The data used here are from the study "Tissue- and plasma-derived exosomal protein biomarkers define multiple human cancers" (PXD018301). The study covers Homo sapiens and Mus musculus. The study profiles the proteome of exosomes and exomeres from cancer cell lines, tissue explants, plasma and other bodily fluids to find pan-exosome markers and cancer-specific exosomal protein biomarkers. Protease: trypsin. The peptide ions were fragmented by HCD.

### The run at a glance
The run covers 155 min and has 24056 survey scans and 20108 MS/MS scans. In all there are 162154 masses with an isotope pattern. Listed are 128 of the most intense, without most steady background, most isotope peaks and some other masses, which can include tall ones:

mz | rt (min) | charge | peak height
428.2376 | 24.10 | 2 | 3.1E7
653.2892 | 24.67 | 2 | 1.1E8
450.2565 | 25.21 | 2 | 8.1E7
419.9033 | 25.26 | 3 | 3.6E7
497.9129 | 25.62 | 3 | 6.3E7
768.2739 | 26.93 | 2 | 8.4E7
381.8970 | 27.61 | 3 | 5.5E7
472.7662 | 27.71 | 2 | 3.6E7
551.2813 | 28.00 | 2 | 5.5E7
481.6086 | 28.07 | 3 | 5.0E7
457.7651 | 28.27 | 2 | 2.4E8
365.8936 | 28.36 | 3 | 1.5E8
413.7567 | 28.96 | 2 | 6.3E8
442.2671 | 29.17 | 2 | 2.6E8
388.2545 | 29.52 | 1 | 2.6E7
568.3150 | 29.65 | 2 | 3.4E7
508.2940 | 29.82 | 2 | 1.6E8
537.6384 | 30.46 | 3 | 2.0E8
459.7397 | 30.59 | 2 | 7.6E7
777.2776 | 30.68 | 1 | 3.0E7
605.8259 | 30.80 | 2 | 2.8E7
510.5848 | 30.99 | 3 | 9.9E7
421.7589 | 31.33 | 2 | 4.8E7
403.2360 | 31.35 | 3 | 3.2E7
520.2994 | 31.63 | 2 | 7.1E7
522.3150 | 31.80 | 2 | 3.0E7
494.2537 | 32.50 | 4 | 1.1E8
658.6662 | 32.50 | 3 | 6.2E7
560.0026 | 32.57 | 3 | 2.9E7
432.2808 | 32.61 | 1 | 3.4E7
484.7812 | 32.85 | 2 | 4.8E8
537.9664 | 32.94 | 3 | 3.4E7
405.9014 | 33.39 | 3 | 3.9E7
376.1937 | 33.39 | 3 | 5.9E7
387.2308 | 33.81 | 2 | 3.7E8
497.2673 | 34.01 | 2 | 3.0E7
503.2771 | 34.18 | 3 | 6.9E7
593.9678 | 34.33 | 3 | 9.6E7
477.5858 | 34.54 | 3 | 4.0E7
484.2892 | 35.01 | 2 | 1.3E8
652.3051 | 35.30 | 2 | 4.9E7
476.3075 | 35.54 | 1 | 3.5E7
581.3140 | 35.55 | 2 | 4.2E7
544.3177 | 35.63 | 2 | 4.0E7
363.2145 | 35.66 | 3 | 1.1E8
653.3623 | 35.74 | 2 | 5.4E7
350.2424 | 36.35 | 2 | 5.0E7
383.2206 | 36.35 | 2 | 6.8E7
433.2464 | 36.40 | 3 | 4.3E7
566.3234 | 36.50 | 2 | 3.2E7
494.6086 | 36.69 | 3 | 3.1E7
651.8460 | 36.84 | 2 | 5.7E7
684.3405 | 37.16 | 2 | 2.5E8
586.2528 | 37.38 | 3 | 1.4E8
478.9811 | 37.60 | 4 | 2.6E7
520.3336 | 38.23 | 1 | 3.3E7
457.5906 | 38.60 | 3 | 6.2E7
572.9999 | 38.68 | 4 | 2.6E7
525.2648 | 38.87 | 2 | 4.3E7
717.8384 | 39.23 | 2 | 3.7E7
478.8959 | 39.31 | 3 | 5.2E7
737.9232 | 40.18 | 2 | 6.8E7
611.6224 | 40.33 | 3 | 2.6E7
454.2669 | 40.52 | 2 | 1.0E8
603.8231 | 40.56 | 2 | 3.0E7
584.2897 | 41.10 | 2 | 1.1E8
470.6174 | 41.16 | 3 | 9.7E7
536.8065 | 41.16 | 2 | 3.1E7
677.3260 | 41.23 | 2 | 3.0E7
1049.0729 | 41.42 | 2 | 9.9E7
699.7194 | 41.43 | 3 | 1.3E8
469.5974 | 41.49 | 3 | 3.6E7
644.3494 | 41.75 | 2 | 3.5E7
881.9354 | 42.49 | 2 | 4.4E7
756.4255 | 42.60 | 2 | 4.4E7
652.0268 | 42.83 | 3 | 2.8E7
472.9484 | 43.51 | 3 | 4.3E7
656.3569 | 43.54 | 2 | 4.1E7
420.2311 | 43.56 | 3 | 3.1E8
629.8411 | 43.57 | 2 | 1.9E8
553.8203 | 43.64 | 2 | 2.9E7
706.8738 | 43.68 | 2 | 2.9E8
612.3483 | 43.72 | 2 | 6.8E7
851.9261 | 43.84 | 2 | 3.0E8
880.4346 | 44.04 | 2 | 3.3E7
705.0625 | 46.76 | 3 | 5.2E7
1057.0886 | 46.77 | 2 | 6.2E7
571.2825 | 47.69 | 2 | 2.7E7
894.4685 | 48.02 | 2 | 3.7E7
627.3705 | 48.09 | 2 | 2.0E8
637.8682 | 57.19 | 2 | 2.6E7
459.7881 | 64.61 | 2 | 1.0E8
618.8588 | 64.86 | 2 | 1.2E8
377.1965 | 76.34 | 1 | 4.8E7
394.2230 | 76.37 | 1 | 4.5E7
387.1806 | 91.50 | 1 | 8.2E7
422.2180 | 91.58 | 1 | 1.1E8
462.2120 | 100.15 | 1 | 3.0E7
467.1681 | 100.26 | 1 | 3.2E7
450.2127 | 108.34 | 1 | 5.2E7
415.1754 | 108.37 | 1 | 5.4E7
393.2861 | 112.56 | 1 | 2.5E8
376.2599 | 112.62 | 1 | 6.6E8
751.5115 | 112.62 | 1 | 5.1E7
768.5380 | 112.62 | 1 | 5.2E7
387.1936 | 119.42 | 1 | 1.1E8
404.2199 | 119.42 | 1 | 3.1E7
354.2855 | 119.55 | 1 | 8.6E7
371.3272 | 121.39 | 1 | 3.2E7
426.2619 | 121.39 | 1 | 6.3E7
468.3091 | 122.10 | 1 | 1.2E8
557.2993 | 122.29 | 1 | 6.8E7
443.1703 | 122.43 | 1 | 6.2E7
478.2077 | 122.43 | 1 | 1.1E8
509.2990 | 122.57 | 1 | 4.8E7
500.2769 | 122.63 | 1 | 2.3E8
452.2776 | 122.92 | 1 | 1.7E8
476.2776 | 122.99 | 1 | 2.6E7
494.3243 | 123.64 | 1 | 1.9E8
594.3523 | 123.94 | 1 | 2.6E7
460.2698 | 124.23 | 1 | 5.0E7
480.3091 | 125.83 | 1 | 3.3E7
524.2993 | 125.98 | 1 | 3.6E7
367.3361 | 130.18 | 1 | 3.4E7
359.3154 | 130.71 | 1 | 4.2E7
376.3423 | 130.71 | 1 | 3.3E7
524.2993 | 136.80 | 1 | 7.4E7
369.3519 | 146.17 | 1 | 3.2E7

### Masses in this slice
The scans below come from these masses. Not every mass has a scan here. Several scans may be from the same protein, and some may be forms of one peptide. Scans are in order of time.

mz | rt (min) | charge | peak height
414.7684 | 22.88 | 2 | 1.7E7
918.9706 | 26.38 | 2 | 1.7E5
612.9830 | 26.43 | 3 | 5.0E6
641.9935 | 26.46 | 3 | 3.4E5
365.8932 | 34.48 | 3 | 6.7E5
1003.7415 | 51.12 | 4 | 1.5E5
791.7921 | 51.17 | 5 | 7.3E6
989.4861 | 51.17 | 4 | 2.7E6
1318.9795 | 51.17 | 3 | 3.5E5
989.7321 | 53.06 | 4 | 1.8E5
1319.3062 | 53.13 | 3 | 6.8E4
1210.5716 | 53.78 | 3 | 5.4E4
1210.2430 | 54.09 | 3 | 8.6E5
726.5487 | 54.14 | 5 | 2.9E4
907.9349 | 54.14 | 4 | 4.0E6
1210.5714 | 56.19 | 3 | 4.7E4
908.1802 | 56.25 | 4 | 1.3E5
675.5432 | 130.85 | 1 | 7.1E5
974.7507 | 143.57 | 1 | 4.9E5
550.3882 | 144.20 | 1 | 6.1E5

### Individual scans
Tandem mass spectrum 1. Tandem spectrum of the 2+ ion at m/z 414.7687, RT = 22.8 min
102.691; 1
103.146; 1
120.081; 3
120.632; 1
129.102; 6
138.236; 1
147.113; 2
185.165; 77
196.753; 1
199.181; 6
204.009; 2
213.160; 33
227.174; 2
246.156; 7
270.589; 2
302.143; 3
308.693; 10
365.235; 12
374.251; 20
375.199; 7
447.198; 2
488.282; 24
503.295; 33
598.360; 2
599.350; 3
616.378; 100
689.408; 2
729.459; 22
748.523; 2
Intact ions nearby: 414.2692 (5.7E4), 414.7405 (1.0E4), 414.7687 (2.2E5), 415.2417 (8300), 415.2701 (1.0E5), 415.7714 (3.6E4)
ID: VLLEARK
Probability correct: 0.99
Could also be: none in contention
What each peak is:
m/z 147.113: y1+ +K
m/z 374.251: y3+ +AR
m/z 503.295: y4+ +E
m/z 616.378: y5+ +L
m/z 308.693: y5++
m/z 729.459: y6+ +L
m/z 365.235: y6++
m/z 213.160: b2+ +VL
m/z 129.102: y1-H2O+
m/z 599.350: y5-NH3+
m/z 185.165: a2+
m/z 199.181: internal LL-CO
m/z 227.174: internal LL

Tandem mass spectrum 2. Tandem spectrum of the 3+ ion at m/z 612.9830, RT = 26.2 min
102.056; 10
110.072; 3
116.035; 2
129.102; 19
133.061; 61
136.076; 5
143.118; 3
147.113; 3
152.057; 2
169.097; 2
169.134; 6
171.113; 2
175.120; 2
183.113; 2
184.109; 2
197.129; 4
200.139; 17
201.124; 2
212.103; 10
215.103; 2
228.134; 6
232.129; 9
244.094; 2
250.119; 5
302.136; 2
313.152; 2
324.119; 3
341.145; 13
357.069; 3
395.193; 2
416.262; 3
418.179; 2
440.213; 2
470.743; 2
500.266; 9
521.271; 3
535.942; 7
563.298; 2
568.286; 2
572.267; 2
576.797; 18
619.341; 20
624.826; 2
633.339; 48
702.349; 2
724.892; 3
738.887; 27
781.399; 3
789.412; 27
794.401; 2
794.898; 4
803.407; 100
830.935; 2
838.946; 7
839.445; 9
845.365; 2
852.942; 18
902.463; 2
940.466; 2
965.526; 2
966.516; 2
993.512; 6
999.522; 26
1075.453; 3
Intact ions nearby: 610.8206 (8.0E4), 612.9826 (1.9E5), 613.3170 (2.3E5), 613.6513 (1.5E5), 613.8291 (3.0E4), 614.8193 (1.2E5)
ID: AVRGNDGRPTQLPNEVN
Probability correct: 0.90
Could also be: none in contention
What each peak is:
m/z 133.061: y1+ +N
m/z 232.129: y2+ +V
m/z 572.267: y5+ +PNE
m/z 171.113: b2+ +AV
m/z 576.797: b11++
m/z 633.339: b12++ +L
m/z 738.887: b14++ +PN
m/z 803.407: b15++ +E
m/z 852.942: b16++ +V
m/z 116.035: y1-NH3+
m/z 215.103: y2-NH3+
m/z 184.109: b4-NH3++
m/z 568.286: b11-NH3++
m/z 624.826: b12-NH3++
m/z 794.401: b15-H2O++
m/z 794.898: b15-NH3++
m/z 143.118: a2+
m/z 212.103: internal PN
m/z 244.094: internal NE
m/z 341.145: internal PNE
m/z 440.213: internal PNEV
m/z 102.056: imm(E)

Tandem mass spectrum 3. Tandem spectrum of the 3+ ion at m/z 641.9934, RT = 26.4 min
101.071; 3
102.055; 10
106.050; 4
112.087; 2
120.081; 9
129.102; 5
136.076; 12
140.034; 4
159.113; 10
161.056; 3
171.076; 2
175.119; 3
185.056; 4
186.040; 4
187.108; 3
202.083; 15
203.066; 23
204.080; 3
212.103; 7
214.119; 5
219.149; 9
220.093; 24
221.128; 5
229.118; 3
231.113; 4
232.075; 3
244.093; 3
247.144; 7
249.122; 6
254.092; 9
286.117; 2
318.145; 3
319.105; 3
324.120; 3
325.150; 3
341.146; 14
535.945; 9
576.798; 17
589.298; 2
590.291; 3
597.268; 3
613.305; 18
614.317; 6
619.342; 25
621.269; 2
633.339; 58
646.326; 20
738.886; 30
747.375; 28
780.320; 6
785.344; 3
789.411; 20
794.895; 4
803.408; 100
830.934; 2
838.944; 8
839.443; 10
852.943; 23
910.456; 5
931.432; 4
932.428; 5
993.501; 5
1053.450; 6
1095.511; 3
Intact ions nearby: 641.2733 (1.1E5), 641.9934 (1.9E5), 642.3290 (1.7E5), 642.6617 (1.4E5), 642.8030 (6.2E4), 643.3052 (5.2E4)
Against scan 2, this peptide measures about 87.03 Da heavier. The two peak together, so the shorter may have broken off the longer in the ion source. The peaks in common include scan 2's b11++, b12++, b14++, b15++ and b16++. Shifted by that mass: that scan's y1+ to 220.093 (y2+ here).
ID: AVRGNDGRPTQLPNEVNS
Probability correct: 0.90
Could also be: none in contention
What each peak is:
m/z 106.050: y1+ +S
m/z 220.093: y2+ +N
m/z 613.305: b6+
m/z 576.798: b11++
m/z 633.339: b12++ +L
m/z 738.886: b14++ +PN
m/z 803.408: b15++ +E
m/z 852.943: b16++ +V
m/z 202.083: y2-H2O+
m/z 203.066: y2-NH3+
m/z 794.895: b15-NH3++
m/z 212.103: internal PN
m/z 214.119: internal VN
m/z 229.118: internal EV
m/z 244.093: internal NE
m/z 341.146: internal PNE
m/z 101.071: imm(Q)
m/z 102.055: imm(E)
m/z 112.087: imm(R-NH3)

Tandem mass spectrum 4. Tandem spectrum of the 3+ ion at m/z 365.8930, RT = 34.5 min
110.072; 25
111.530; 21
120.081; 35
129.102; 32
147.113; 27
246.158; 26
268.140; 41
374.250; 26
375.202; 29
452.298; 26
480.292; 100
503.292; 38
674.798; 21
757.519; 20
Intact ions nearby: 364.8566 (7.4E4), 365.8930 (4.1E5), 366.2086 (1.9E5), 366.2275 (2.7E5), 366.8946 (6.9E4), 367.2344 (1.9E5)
Compared with scan 1, the neutral mass is about 267.13 Da heavier. The peaks in common include scan 1's y1+, y3+ and y4+. Shifted by that mass: scan 1's b2+ to 480.292 (b4+ here).
ID: [Gln->pyro-Glu]-QRVLLEARK
Probability correct: 0.99
Could also be: none in contention
What each peak is:
m/z 147.113: y1+ +K
m/z 374.250: y3+ +AR
m/z 503.292: y4+ +E
m/z 268.140: b2+ +[Gln->pyro-Glu]-QR
m/z 480.292: b4+ +VL
m/z 129.102: y1-H2O+
m/z 452.298: a4+

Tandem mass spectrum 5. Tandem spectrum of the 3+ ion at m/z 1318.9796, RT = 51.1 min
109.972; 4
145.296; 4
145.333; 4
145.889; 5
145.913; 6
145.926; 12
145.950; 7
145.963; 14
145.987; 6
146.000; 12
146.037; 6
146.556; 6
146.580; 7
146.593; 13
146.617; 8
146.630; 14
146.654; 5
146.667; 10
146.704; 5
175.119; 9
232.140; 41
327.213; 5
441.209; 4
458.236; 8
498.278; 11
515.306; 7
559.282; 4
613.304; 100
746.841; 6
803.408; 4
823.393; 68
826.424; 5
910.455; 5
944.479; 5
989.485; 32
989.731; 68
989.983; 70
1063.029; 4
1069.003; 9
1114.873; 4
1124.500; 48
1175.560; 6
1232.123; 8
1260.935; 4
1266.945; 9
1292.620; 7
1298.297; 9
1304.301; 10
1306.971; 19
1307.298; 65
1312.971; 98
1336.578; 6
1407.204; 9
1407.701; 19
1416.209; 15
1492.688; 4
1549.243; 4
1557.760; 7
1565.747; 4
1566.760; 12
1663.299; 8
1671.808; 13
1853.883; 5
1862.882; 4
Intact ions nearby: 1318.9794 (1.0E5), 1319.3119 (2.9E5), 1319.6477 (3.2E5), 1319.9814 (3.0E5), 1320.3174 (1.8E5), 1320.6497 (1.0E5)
ID: AVRGNDGRPTQLPNEVNSAFPLERPDWDYTTPEGR
Probability correct: 0.90
Could also be: none in contention
What each peak is:
m/z 175.119: y1+ +R
m/z 232.140: y2+ +G
m/z 458.236: y4+ +PE
m/z 559.282: y5+ +T
m/z 823.393: y7+ +YT
m/z 1124.500: y9+ +WD
m/z 1336.578: y11+ +PD
m/z 1492.688: y12+ +R
m/z 746.841: y12++
m/z 1069.003: y18++
m/z 1175.560: y20++ +VN
m/z 1671.808: y29++
m/z 327.213: b3+ +AVR
m/z 498.278: b5+ +GN
m/z 613.304: b6+ +D
m/z 826.424: b8+ +GR
m/z 803.408: b15++
m/z 1232.123: b23++
m/z 1416.209: b26++ +RPD
m/z 1566.760: b28++ +WD
m/z 441.209: y4-NH3+
m/z 1663.299: y29-NH3++
m/z 944.479: b18-H2O++
m/z 1407.204: b26-H2O++
m/z 1407.701: b26-NH3++
m/z 1557.760: b28-H2O++
m/z 1853.883: b33-NH3++
m/z 1312.971: parent-H2O+++

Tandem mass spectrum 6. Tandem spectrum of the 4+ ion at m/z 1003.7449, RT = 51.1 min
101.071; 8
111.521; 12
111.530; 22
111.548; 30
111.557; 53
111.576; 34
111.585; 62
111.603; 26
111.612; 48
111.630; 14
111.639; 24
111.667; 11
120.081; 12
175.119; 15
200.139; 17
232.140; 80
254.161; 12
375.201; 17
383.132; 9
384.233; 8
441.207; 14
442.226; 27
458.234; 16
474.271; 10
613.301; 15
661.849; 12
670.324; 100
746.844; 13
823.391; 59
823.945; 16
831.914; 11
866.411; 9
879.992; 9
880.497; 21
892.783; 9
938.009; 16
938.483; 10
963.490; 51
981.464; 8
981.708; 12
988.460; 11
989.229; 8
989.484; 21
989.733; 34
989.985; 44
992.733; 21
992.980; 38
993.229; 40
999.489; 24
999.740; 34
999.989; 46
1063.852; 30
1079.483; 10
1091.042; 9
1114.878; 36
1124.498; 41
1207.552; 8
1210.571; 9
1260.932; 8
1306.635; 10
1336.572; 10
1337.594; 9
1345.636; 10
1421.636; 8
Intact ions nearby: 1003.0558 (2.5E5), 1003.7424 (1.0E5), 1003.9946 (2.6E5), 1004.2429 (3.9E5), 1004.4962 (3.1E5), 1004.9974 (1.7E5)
ID: [Carbamidomethyl]-AVRGNDGRPTQLPNEVNSAFPLERPDWDYTTPEGR
Probability correct: 0.25
Could also be: AVRGND[Carbamidomethyl]GRPTQLPNEVNSAFPLERPDWDYTTPEGR [0.05]
What each peak is (best match):
m/z 175.119: y1+ +R
m/z 232.140: y2+ +G
m/z 458.234: y4+ +PE
m/z 823.391: y7+ +YTT
m/z 1124.498: y9+ +WD
m/z 1336.572: y11+ +PD
m/z 746.844: y12++ +R
m/z 1345.636: y23++
m/z 1114.878: y29+++
m/z 384.233: b3+ +[Carbamidomethyl]-AVR
m/z 670.324: b6+ +GND
m/z 442.226: b8++ +GR
m/z 661.849: b12++
m/z 831.914: b15++ +PNE
m/z 938.483: b17++ +VN
m/z 1091.042: b20++ +SAF
m/z 892.783: b24+++
m/z 963.490: b26+++ +PD
m/z 1063.852: b28+++ +WD
m/z 1260.932: b33+++
m/z 441.207: y4-NH3+
m/z 981.464: y16-NH3++
m/z 866.411: b8-NH3+
m/z 101.071: a1+
m/z 200.139: a2+
m/z 999.489: parent-NH3++++
m/z 254.161: internal RP
m/z 120.081: imm(F)
m/z 999.740: parent-NH3++++ isotope
m/z 999.989: parent-NH3++++ 2nd isotope

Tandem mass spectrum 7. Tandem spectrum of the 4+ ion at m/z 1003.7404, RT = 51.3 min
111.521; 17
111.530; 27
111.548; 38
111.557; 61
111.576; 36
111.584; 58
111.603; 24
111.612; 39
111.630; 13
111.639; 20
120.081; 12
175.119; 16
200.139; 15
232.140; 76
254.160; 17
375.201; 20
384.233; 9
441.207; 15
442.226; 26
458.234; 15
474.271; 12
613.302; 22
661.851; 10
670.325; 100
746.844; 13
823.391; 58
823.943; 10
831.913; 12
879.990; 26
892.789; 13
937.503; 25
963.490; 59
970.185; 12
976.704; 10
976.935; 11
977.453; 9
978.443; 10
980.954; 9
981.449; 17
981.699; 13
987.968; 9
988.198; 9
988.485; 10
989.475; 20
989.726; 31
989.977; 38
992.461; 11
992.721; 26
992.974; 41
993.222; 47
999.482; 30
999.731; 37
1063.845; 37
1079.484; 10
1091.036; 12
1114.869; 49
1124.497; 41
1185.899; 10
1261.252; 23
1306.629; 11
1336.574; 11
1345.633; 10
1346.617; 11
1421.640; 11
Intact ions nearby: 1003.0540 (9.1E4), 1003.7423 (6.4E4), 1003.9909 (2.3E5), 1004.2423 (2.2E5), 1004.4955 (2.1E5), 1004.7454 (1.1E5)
ID: [Carbamidomethyl]-AVRGNDGRPTQLPNEVNSAFPLERPDWDYTTPEGR
Probability correct: 0.30
Could also be: none in contention
What each peak is:
m/z 175.119: y1+ +R
m/z 232.140: y2+ +G
m/z 458.234: y4+ +PE
m/z 823.391: y7+ +YTT
m/z 1124.497: y9+ +WD
m/z 1336.574: y11+ +PD
m/z 746.844: y12++ +R
m/z 989.977: y16++
m/z 1345.633: y23++
m/z 1114.869: y29+++
m/z 384.233: b3+ +[Carbamidomethyl]-AVR
m/z 670.325: b6+ +GND
m/z 442.226: b8++ +GR
m/z 661.851: b12++
m/z 831.913: b15++ +PNE
m/z 1091.036: b20++
m/z 892.789: b24+++
m/z 963.490: b26+++ +PD
m/z 1063.845: b28+++ +WD
m/z 441.207: y4-NH3+
m/z 980.954: y16-H2O++
m/z 981.449: y16-NH3++
m/z 200.139: a2+
m/z 999.482: parent-NH3++++
m/z 254.160: internal RP
m/z 120.081: imm(F)
m/z 999.731: parent-NH3++++ isotope

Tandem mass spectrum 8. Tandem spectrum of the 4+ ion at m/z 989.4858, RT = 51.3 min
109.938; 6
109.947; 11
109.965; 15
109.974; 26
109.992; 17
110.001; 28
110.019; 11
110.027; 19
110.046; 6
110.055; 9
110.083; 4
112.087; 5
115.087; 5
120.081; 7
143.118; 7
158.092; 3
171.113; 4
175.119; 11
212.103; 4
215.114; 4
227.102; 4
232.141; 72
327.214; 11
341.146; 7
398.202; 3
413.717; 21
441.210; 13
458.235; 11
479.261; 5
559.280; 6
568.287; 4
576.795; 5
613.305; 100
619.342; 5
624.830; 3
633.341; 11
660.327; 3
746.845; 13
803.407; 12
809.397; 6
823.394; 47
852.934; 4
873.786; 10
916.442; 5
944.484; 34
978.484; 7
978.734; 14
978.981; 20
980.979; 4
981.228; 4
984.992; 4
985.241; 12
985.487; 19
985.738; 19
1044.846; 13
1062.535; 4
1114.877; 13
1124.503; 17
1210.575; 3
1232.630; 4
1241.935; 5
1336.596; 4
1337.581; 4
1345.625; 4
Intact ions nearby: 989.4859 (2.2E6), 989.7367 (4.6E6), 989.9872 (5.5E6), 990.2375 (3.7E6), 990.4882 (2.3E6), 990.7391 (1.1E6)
The same neutral mass as scan 5, at another charge and at about the same time. The peaks in common include that scan's y1+, y2+, y4+, y5+, y7+, y9+, y11+ and y12++.
ID: AVRGNDGRPTQLPNEVNSAFPLERPDWDYTTPEGR
Probability correct: 0.99
Could also be: none in contention
What each peak is:
m/z 175.119: y1+ +R
m/z 232.141: y2+ +G
m/z 458.235: y4+ +PE
m/z 559.280: y5+ +T
m/z 660.327: y6+ +T
m/z 823.394: y7+ +Y
m/z 1124.503: y9+ +WD
m/z 1336.596: y11+ +PD
m/z 746.845: y12++ +R
m/z 916.442: y15++ +PLE
m/z 1345.625: y23++
m/z 1114.877: y29+++
m/z 171.113: b2+ +AV
m/z 327.214: b3+ +R
m/z 613.305: b6+ +GND
m/z 413.717: b8++ +GR
m/z 576.795: b11++ +PTQ
m/z 633.341: b12++ +L
m/z 803.407: b15++ +PNE
m/z 852.934: b16++ +V
m/z 1062.535: b20++
m/z 873.786: b24+++
m/z 944.484: b26+++ +PD
m/z 1044.846: b28+++ +WD
m/z 1241.935: b33+++
m/z 158.092: y1-NH3+
m/z 215.114: y2-NH3+
m/z 441.210: y4-NH3+
m/z 809.397: b8-NH3+
m/z 568.287: b11-NH3++
m/z 624.830: b12-NH3++
m/z 143.118: a2+
m/z 984.992: parent-H2O++++
m/z 212.103: internal PN
m/z 227.102: internal PE
m/z 341.146: internal PNE
m/z 112.087: imm(R-NH3)
m/z 120.081: imm(F)
m/z 985.241: parent-H2O++++ isotope
m/z 985.487: parent-H2O++++ 2nd isotope
m/z 985.738: parent-H2O++++ 3rd isotope

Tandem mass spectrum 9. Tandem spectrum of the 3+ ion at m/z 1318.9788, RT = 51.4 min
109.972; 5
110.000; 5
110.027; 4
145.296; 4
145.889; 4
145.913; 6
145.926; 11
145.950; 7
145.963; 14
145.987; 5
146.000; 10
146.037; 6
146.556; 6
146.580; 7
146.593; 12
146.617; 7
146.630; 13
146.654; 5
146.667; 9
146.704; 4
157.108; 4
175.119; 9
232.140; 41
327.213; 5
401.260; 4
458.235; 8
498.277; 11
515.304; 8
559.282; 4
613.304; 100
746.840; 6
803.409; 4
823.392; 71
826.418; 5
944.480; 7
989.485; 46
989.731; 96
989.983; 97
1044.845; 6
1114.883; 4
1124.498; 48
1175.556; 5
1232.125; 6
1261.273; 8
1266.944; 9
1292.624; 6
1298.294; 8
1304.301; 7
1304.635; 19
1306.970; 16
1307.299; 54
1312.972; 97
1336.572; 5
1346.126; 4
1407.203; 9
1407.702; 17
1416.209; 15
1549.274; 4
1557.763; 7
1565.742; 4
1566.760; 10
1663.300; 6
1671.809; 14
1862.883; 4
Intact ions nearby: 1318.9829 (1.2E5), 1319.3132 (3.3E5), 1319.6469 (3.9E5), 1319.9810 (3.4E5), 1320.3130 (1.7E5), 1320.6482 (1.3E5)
The same neutral mass as scan 8, at another charge and at about the same time. The peaks in common include that scan's y1+, y2+, y4+, y5+, y7+, y9+, y11+ and y12++.
ID: AVRGNDGRPTQLPNEVNSAFPLERPDWDYTTPEGR
Probability correct: 0.90
Could also be: none in contention
What each peak is:
m/z 175.119: y1+ +R
m/z 232.140: y2+ +G
m/z 458.235: y4+ +PE
m/z 559.282: y5+ +T
m/z 823.392: y7+ +YT
m/z 1124.498: y9+ +WD
m/z 1336.572: y11+ +PD
m/z 746.840: y12++ +R
m/z 1175.556: y20++
m/z 1671.809: y29++
m/z 327.213: b3+ +AVR
m/z 498.277: b5+ +GN
m/z 613.304: b6+ +D
m/z 826.418: b8+ +GR
m/z 803.409: b15++
m/z 1232.125: b23++
m/z 1416.209: b26++ +RPD
m/z 1566.760: b28++ +WD
m/z 157.108: y1-H2O+
m/z 1663.300: y29-NH3++
m/z 944.480: b18-H2O++
m/z 1407.203: b26-H2O++
m/z 1407.702: b26-NH3++
m/z 1557.763: b28-H2O++
m/z 1312.972: parent-H2O+++

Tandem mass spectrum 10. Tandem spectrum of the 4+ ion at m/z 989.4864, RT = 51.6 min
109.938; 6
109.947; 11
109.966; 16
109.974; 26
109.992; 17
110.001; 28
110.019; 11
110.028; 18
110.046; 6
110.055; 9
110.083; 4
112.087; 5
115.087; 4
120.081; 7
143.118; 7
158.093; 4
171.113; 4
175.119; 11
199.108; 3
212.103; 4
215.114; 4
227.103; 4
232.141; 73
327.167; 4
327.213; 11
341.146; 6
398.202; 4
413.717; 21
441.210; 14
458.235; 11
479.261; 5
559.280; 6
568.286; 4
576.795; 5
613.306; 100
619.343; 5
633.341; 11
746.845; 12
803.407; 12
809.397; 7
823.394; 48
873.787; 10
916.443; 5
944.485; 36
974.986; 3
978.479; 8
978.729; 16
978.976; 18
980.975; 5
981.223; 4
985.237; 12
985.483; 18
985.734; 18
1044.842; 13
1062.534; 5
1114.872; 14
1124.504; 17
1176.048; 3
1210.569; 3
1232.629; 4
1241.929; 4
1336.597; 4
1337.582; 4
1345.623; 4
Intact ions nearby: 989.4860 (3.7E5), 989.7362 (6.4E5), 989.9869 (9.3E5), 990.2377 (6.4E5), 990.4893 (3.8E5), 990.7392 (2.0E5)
Same neutral mass as scan 5, in a different charge state and at about the same time. Recurring here: scan 5's y1+, y2+, y4+, y5+, y7+, y9+, y11+ and y12++.
ID: AVRGNDGRPTQLPNEVNSAFPLERPDWDYTTPEGR
Probability correct: 0.90
Could also be: none in contention
What each peak is:
m/z 175.119: y1+ +R
m/z 232.141: y2+ +G
m/z 458.235: y4+ +PE
m/z 559.280: y5+ +T
m/z 823.394: y7+ +YT
m/z 1124.504: y9+ +WD
m/z 1336.597: y11+ +PD
m/z 746.845: y12++ +R
m/z 916.443: y15++ +PLE
m/z 1345.623: y23++
m/z 1114.872: y29+++
m/z 171.113: b2+ +AV
m/z 327.213: b3+ +R
m/z 613.306: b6+ +GND
m/z 413.717: b8++ +GR
m/z 576.795: b11++ +PTQ
m/z 633.341: b12++ +L
m/z 803.407: b15++ +PNE
m/z 1062.534: b20++
m/z 873.787: b24+++
m/z 944.485: b26+++ +PD
m/z 1044.842: b28+++ +WD
m/z 1241.929: b33+++
m/z 158.093: y1-NH3+
m/z 215.114: y2-NH3+
m/z 441.210: y4-NH3+
m/z 980.975: y16-H2O++
m/z 809.397: b8-NH3+
m/z 568.286: b11-NH3++
m/z 143.118: a2+
m/z 985.237: parent-NH3++++
m/z 199.108: internal PT
m/z 212.103: internal PN
m/z 227.103: internal PE
m/z 327.167: internal PTQ
m/z 341.146: internal PNE
m/z 112.087: imm(R-NH3)
m/z 120.081: imm(F)
m/z 985.483: parent-NH3++++ isotope
m/z 985.734: parent-NH3++++ 2nd isotope

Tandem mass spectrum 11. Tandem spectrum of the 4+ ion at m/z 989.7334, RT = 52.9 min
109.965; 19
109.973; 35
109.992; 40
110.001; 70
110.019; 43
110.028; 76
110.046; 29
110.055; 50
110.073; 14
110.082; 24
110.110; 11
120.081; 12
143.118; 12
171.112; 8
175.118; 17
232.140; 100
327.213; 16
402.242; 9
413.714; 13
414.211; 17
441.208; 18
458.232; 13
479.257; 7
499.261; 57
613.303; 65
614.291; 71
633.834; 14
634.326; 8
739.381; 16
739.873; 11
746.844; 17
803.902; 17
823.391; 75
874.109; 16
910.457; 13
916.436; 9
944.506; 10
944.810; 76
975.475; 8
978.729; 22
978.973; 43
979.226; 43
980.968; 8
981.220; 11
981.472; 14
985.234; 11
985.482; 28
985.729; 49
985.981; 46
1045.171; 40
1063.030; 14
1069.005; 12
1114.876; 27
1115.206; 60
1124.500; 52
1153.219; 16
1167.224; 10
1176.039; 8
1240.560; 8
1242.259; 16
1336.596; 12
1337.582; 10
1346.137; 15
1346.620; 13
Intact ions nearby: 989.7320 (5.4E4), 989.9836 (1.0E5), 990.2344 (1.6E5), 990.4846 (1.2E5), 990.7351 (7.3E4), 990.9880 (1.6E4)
Relative to scan 5, the neutral mass is about 0.99 Da heavier. Recurring here: scan 5's y1+, y2+, y4+, y7+, y9+, y11+, y12++ and y18++. Moved by the same mass, divided by the ion's charge: scan 5's b5+ to 499.261, b6+ to 614.291, b15++ to 803.902.
ID: AVRGN[Deamidated]DGRPTQLPNEVNSAFPLERPDWDYTTPEGR
Probability correct: 0.95
Could also be: none in contention
What each peak is:
m/z 175.118: y1+ +R
m/z 232.140: y2+ +G
m/z 458.232: y4+ +PE
m/z 823.391: y7+ +YTT
m/z 1124.500: y9+ +WD
m/z 1336.596: y11+ +PD
m/z 746.844: y12++ +R
m/z 916.436: y15++ +PLE
m/z 1069.005: y18++ +SAF
m/z 1114.876: y29+++
m/z 1153.219: y30+++ +D
m/z 171.112: b2+ +AV
m/z 327.213: b3+ +R
m/z 499.261: b5+ +GN[Deamidated]
m/z 614.291: b6+ +D
m/z 414.211: b8++ +GR
m/z 633.834: b12++
m/z 739.381: b14++ +PN
m/z 803.902: b15++ +E
m/z 910.457: b17++ +VN
m/z 1063.030: b20++ +SAF
m/z 874.109: b24+++
m/z 944.810: b26+++ +PD
m/z 1045.171: b28+++ +WD
m/z 1242.259: b33+++
m/z 441.208: y4-NH3+
m/z 981.472: y16-NH3++
m/z 980.968: b19-NH3++
m/z 143.118: a2+
m/z 985.234: parent-H2O++++
m/z 985.482: parent-NH3++++
m/z 120.081: imm(F)
m/z 985.729: parent-NH3++++ isotope
m/z 985.981: parent-NH3++++ 2nd isotope
m/z 1115.206: y29+++ isotope

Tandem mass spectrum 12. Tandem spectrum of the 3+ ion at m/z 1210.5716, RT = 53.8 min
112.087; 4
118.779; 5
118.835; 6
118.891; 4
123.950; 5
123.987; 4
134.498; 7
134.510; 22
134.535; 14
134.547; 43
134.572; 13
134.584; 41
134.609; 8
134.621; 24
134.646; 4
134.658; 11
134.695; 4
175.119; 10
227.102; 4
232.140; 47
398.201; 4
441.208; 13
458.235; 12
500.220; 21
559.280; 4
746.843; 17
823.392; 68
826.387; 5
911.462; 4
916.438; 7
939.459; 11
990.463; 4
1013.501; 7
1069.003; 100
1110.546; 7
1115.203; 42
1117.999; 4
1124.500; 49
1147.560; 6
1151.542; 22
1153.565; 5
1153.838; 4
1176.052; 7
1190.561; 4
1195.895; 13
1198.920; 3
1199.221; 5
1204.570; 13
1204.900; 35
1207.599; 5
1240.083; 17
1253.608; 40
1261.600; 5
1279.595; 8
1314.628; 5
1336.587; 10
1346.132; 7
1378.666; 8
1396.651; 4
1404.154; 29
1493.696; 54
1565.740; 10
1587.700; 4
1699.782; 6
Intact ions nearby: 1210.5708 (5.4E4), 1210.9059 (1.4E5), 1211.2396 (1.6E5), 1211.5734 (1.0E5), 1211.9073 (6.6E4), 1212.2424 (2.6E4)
Relative to scan 11, the neutral mass is about 326.21 Da lighter. Recurring here: scan 11's y2+, y4+, y7+, y9+, y11+, y12++, y15++ and y18++.
ID: GNDGRPTQLPNEVN[Deamidated]SAFPLERPDWDYTTPEGR
Probability correct: 0.90
Could also be: none in contention
What each peak is:
m/z 175.119: y1+ +R
m/z 232.140: y2+ +G
m/z 458.235: y4+ +PE
m/z 559.280: y5+ +T
m/z 823.392: y7+ +YT
m/z 1124.500: y9+ +WD
m/z 1336.587: y11+ +PD
m/z 746.843: y12++ +R
m/z 916.438: y15++ +PLE
m/z 1069.003: y18++ +SAF
m/z 1176.052: y20++ +VN[Deamidated]
m/z 1346.132: y23++ +PNE
m/z 1565.740: y27++
m/z 1115.203: y29+++ +GR
m/z 500.220: b5+
m/z 826.387: b8+ +PTQ
m/z 939.459: b9+ +L
m/z 1279.595: b12+ +PNE
m/z 1378.666: b13+ +V
m/z 1493.696: b14+ +N[Deamidated]
m/z 1147.560: b21++
m/z 1253.608: b23++ +PD
m/z 1404.154: b25++ +WD
m/z 1699.782: b30++
m/z 441.208: y4-NH3+
m/z 1117.999: y19-NH3++
m/z 1261.600: b12-H2O+
m/z 1204.570: parent-H2O+++
m/z 1204.900: parent-NH3+++
m/z 227.102: internal PE
m/z 112.087: imm(R-NH3)

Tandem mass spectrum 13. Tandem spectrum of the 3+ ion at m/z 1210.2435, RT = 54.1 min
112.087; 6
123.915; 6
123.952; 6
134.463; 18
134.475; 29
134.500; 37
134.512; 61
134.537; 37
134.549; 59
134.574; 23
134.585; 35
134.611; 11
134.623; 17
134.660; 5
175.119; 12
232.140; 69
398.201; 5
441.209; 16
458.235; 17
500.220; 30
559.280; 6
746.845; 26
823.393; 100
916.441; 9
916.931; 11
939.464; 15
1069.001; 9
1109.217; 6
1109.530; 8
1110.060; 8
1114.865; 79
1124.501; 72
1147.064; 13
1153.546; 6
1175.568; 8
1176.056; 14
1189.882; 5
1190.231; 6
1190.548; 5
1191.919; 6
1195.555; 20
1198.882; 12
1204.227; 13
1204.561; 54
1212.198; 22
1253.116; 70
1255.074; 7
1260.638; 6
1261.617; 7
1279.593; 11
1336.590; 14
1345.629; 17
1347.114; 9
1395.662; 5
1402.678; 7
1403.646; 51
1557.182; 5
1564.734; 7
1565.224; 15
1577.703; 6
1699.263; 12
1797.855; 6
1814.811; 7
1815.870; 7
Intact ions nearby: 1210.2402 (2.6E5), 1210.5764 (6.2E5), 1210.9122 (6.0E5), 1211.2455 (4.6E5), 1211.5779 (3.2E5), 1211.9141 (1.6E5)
Compared with scan 12, this peptide measures about 0.98 Da lighter. Recurring here: that scan's y2+, y4+, y5+, y7+, y9+, y11+, y12++ and y15++. Moved by the same mass, divided by the ion's charge: scan 12's b21++ to 1147.064, b23++ to 1253.116, b25++ to 1403.646, b30++ to 1699.263, y20++ to 1175.568.
ID: GNDGRPTQLPNEVNSAFPLERPDWDYTTPEGR
Probability correct: 0.90
Could also be: none in contention
What each peak is:
m/z 175.119: y1+ +R
m/z 232.140: y2+ +G
m/z 458.235: y4+ +PE
m/z 559.280: y5+ +T
m/z 823.393: y7+ +YT
m/z 1124.501: y9+ +WD
m/z 1336.590: y11+ +PD
m/z 746.845: y12++ +R
m/z 916.441: y15++ +PLE
m/z 1175.568: y20++
m/z 1345.629: y23++ +PNE
m/z 1565.224: y27++
m/z 500.220: b5+
m/z 939.464: b9+
m/z 1279.593: b12+ +PNE
m/z 1797.855: b17+
m/z 1069.001: b20++ +PLE
m/z 1147.064: b21++ +R
m/z 1253.116: b23++ +PD
m/z 1403.646: b25++ +WD
m/z 1699.263: b30++
m/z 441.209: y4-NH3+
m/z 1814.811: y15-NH3+
m/z 1261.617: b12-H2O+
m/z 1577.703: b28-NH3++
m/z 1204.227: parent-H2O+++
m/z 1204.561: parent-NH3+++
m/z 112.087: imm(R-NH3)

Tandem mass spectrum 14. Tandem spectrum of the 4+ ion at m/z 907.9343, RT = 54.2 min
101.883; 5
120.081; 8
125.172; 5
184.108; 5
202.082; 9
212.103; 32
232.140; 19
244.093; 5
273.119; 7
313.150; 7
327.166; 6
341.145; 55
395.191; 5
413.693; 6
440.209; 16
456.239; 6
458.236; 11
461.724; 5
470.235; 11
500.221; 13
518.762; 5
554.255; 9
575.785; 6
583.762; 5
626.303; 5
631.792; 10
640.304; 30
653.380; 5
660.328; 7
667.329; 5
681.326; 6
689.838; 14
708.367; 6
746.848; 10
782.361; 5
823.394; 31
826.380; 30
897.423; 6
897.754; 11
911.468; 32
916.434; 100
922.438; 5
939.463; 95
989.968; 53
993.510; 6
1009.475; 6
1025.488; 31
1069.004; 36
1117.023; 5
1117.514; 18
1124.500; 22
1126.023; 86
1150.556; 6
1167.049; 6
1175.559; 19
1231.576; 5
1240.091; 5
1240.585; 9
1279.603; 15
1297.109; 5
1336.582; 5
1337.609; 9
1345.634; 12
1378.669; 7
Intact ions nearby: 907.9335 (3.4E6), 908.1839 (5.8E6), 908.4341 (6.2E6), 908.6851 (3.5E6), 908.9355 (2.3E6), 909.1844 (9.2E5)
The same neutral mass as scan 13, in a different charge state and at about the same time. The peaks in common include scan 13's y2+, y4+, y7+, y9+, y11+, y15++, y20++ and y23++.
ID: GNDGRPTQLPNEVNSAFPLERPDWDYTTPEGR
Probability correct: 0.99
Could also be: none in contention
What each peak is:
m/z 232.140: y2+ +GR
m/z 458.236: y4+ +PE
m/z 660.328: y6+ +TT
m/z 823.394: y7+ +Y
m/z 1124.500: y9+ +WD
m/z 1336.582: y11+ +PD
m/z 916.434: y15++
m/z 989.968: y16++ +F
m/z 1025.488: y17++ +A
m/z 1126.023: y19++ +NS
m/z 1175.559: y20++ +V
m/z 1297.109: y22++ +NE
m/z 1345.634: y23++ +P
m/z 897.423: y23+++
m/z 500.221: b5+
m/z 826.380: b8+ +PTQ
m/z 413.693: b8++
m/z 939.463: b9+ +L
m/z 470.235: b9++
m/z 518.762: b10++ +P
m/z 1150.556: b11+ +N
m/z 575.785: b11++
m/z 1279.603: b12+ +E
m/z 640.304: b12++
m/z 1378.669: b13+ +V
m/z 689.838: b13++
m/z 1117.023: y19-H2O++
m/z 1117.514: y19-NH3++
m/z 1167.049: y20-NH3++
m/z 1231.576: y21-NH3++
m/z 922.438: b9-NH3+
m/z 461.724: b9-NH3++
m/z 631.792: b12-NH3++
m/z 681.326: b13-NH3++
m/z 911.468: a9+
m/z 184.108: internal PN-CO
m/z 202.082: internal NS
m/z 212.103: internal PN
m/z 244.093: internal NE
m/z 273.119: internal NSA
m/z 327.166: internal PTQ
m/z 341.145: internal PNE
m/z 554.255: internal PNEVN
m/z 708.367: internal PLERPD
m/z 120.081: imm(F)
m/z 897.754: y23+++ isotope

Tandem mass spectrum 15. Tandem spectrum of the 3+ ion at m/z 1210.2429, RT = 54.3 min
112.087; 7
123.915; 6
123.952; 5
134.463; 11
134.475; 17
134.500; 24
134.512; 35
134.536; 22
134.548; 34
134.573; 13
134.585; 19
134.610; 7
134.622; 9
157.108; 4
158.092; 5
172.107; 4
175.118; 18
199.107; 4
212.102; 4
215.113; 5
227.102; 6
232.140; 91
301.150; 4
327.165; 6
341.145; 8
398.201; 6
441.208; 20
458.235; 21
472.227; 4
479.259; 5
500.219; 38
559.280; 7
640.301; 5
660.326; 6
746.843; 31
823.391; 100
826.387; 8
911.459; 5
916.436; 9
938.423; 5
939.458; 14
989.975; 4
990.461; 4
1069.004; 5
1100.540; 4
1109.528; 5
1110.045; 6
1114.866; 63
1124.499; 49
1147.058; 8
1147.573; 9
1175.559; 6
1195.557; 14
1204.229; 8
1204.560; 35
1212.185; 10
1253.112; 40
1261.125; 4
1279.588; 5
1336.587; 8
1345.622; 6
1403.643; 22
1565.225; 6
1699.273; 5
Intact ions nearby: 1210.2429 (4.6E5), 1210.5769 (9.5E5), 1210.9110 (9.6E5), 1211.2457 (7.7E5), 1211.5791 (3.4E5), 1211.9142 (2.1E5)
Same neutral mass as scan 14, at another charge and at about the same time. The peaks in common include scan 14's y6+, y7+, y9+, y11+, y15++, y16++, y20++ and y23++.
ID: GNDGRPTQLPNEVNSAFPLERPDWDYTTPEGR
Probability correct: 0.99
Could also be: none in contention
What each peak is:
m/z 175.118: y1+ +R
m/z 232.140: y2+ +G
m/z 458.235: y4+ +PE
m/z 559.280: y5+ +T
m/z 660.326: y6+ +T
m/z 823.391: y7+ +Y
m/z 938.423: y8+ +D
m/z 1124.499: y9+ +W
m/z 1336.587: y11+ +PD
m/z 746.843: y12++ +R
m/z 916.436: y15++ +PLE
m/z 989.975: y16++ +F
m/z 1175.559: y20++
m/z 1345.622: y23++ +PNE
m/z 1565.225: y27++
m/z 1114.866: y29+++ +GR
m/z 500.219: b5+
m/z 826.387: b8+ +PTQ
m/z 939.458: b9+ +L
m/z 1279.588: b12+ +PNE
m/z 640.301: b12++
m/z 1069.004: b20++
m/z 1147.058: b21++ +R
m/z 1253.112: b23++ +PD
m/z 1403.643: b25++ +WD
m/z 1699.273: b30++
m/z 157.108: y1-H2O+
m/z 158.092: y1-NH3+
m/z 215.113: y2-NH3+
m/z 441.208: y4-NH3+
m/z 341.145: b7-NH3++
m/z 472.227: a5+
m/z 1204.229: parent-H2O+++
m/z 1204.560: parent-NH3+++
m/z 199.107: internal PT
m/z 212.102: internal PN
m/z 227.102: internal PE
m/z 301.150: internal VNS
m/z 327.165: internal PTQ
m/z 112.087: imm(R-NH3)

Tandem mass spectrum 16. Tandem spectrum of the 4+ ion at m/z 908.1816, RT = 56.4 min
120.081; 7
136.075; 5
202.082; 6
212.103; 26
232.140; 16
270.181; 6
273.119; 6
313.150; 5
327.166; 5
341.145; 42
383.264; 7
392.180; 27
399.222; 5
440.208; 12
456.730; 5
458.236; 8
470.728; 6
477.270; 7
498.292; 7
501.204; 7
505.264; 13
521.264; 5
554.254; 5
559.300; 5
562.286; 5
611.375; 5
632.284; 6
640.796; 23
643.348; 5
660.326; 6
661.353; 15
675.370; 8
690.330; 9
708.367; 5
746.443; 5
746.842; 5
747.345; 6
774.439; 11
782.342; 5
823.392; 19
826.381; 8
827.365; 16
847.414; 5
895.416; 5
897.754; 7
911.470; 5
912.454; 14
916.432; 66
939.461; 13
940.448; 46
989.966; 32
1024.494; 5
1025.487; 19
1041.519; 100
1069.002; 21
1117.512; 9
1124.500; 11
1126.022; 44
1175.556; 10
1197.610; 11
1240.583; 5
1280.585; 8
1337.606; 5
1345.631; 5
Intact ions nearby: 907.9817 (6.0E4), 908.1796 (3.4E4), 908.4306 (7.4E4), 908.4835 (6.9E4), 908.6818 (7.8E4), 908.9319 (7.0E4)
The same neutral mass as scan 12, in a different charge state, but 3 min later. A modification may sit on another residue here, which would move the fragments between the two sites. Recurring here: that scan's y2+, y4+, y7+, y9+, y12++, y15++ and y18++.
ID: GN[Deamidated]DGRPTQLPNEVNSAFPLERPDWDYTTPEGR
Probability correct: 0.95
Could also be: none in contention
What each peak is:
m/z 232.140: y2+ +GR
m/z 458.236: y4+ +PE
m/z 660.326: y6+ +TT
m/z 823.392: y7+ +Y
m/z 1124.500: y9+ +WD
m/z 746.842: y12++ +RPD
m/z 916.432: y15++ +PLE
m/z 989.966: y16++ +F
m/z 1025.487: y17++ +A
m/z 1069.002: y18++ +S
m/z 1126.022: y19++ +N
m/z 1175.556: y20++ +V
m/z 1345.631: y23++ +PNE
m/z 501.204: b5+
m/z 827.365: b8+ +PTQ
m/z 940.448: b9+ +L
m/z 470.728: b9++
m/z 1280.585: b12+ +PNE
m/z 640.796: b12++
m/z 690.330: b13++ +V
m/z 747.345: b14++ +N
m/z 826.381: b16++ +SA
m/z 1117.512: y19-NH3++
m/z 632.284: b12-NH3++
m/z 912.454: a9+
m/z 202.082: internal NS
m/z 212.103: internal PN
m/z 273.119: internal NSA
m/z 327.166: internal PTQ
m/z 341.145: internal PNE
m/z 554.254: internal PNEVN
m/z 708.367: internal PLERPD
m/z 120.081: imm(F)
m/z 136.075: imm(Y)

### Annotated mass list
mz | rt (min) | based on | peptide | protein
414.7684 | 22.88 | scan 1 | VLLEARK | Gag-Pol polyprotein (Q1KYL9)
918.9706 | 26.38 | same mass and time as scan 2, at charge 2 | AVRGNDGRPTQLPNEVN | Gag-Pol polyprotein (Q1KYL9)
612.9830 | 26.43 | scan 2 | AVRGNDGRPTQLPNEVN | Gag-Pol polyprotein (Q1KYL9)
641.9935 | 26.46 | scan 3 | AVRGNDGRPTQLPNEVNS | Gag-Pol polyprotein (Q1KYL9)
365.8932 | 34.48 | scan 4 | [Gln->pyro-Glu]-QRVLLEARK | Gag-Pol polyprotein (Q1KYL9)
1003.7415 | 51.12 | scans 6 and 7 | [Carbamidomethyl]-AVRGNDGRPTQLPNEVNSAFPLERPDWDYTTPEGR (only a guess) | Gag-Pol polyprotein (Q1KYL9), if the peptide is right
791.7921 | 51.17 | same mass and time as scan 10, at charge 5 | AVRGNDGRPTQLPNEVNSAFPLERPDWDYTTPEGR | Gag-Pol polyprotein (Q1KYL9)
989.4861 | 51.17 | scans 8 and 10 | AVRGNDGRPTQLPNEVNSAFPLERPDWDYTTPEGR | Gag-Pol polyprotein (Q1KYL9)
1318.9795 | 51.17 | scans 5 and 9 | AVRGNDGRPTQLPNEVNSAFPLERPDWDYTTPEGR | Gag-Pol polyprotein (Q1KYL9)
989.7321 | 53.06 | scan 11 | AVRGN[Deamidated]DGRPTQLPNEVNSAFPLERPDWDYTTPEGR | Gag-Pol polyprotein (Q1KYL9)
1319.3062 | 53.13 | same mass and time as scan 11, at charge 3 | AVRGN[Deamidated]DGRPTQLPNEVNSAFPLERPDWDYTTPEGR | Gag-Pol polyprotein (Q1KYL9)
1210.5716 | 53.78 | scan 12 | GNDGRPTQLPNEVN[Deamidated]SAFPLERPDWDYTTPEGR | Gag-Pol polyprotein (Q1KYL9)
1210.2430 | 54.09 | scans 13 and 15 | GNDGRPTQLPNEVNSAFPLERPDWDYTTPEGR | Gag-Pol polyprotein (Q1KYL9)
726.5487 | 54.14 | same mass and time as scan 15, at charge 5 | GNDGRPTQLPNEVNSAFPLERPDWDYTTPEGR | Gag-Pol polyprotein (Q1KYL9)
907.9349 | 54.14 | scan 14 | GNDGRPTQLPNEVNSAFPLERPDWDYTTPEGR | Gag-Pol polyprotein (Q1KYL9)
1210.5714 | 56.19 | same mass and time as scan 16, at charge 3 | GN[Deamidated]DGRPTQLPNEVNSAFPLERPDWDYTTPEGR | Gag-Pol polyprotein (Q1KYL9)
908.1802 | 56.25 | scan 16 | GN[Deamidated]DGRPTQLPNEVNSAFPLERPDWDYTTPEGR | Gag-Pol polyprotein (Q1KYL9)
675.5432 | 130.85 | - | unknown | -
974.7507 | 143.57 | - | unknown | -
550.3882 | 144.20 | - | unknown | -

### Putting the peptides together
- Scans 1, 2, 3, 4, 5, 8, 9, 10, 11, 12, 13, 14, 15 and 16: 6 peptides of Gag-Pol polyprotein (Q1KYL9, Mus musculus). These scans cover residues 283-326 of its 1734 residues. Scans 6 and 7 may belong here too.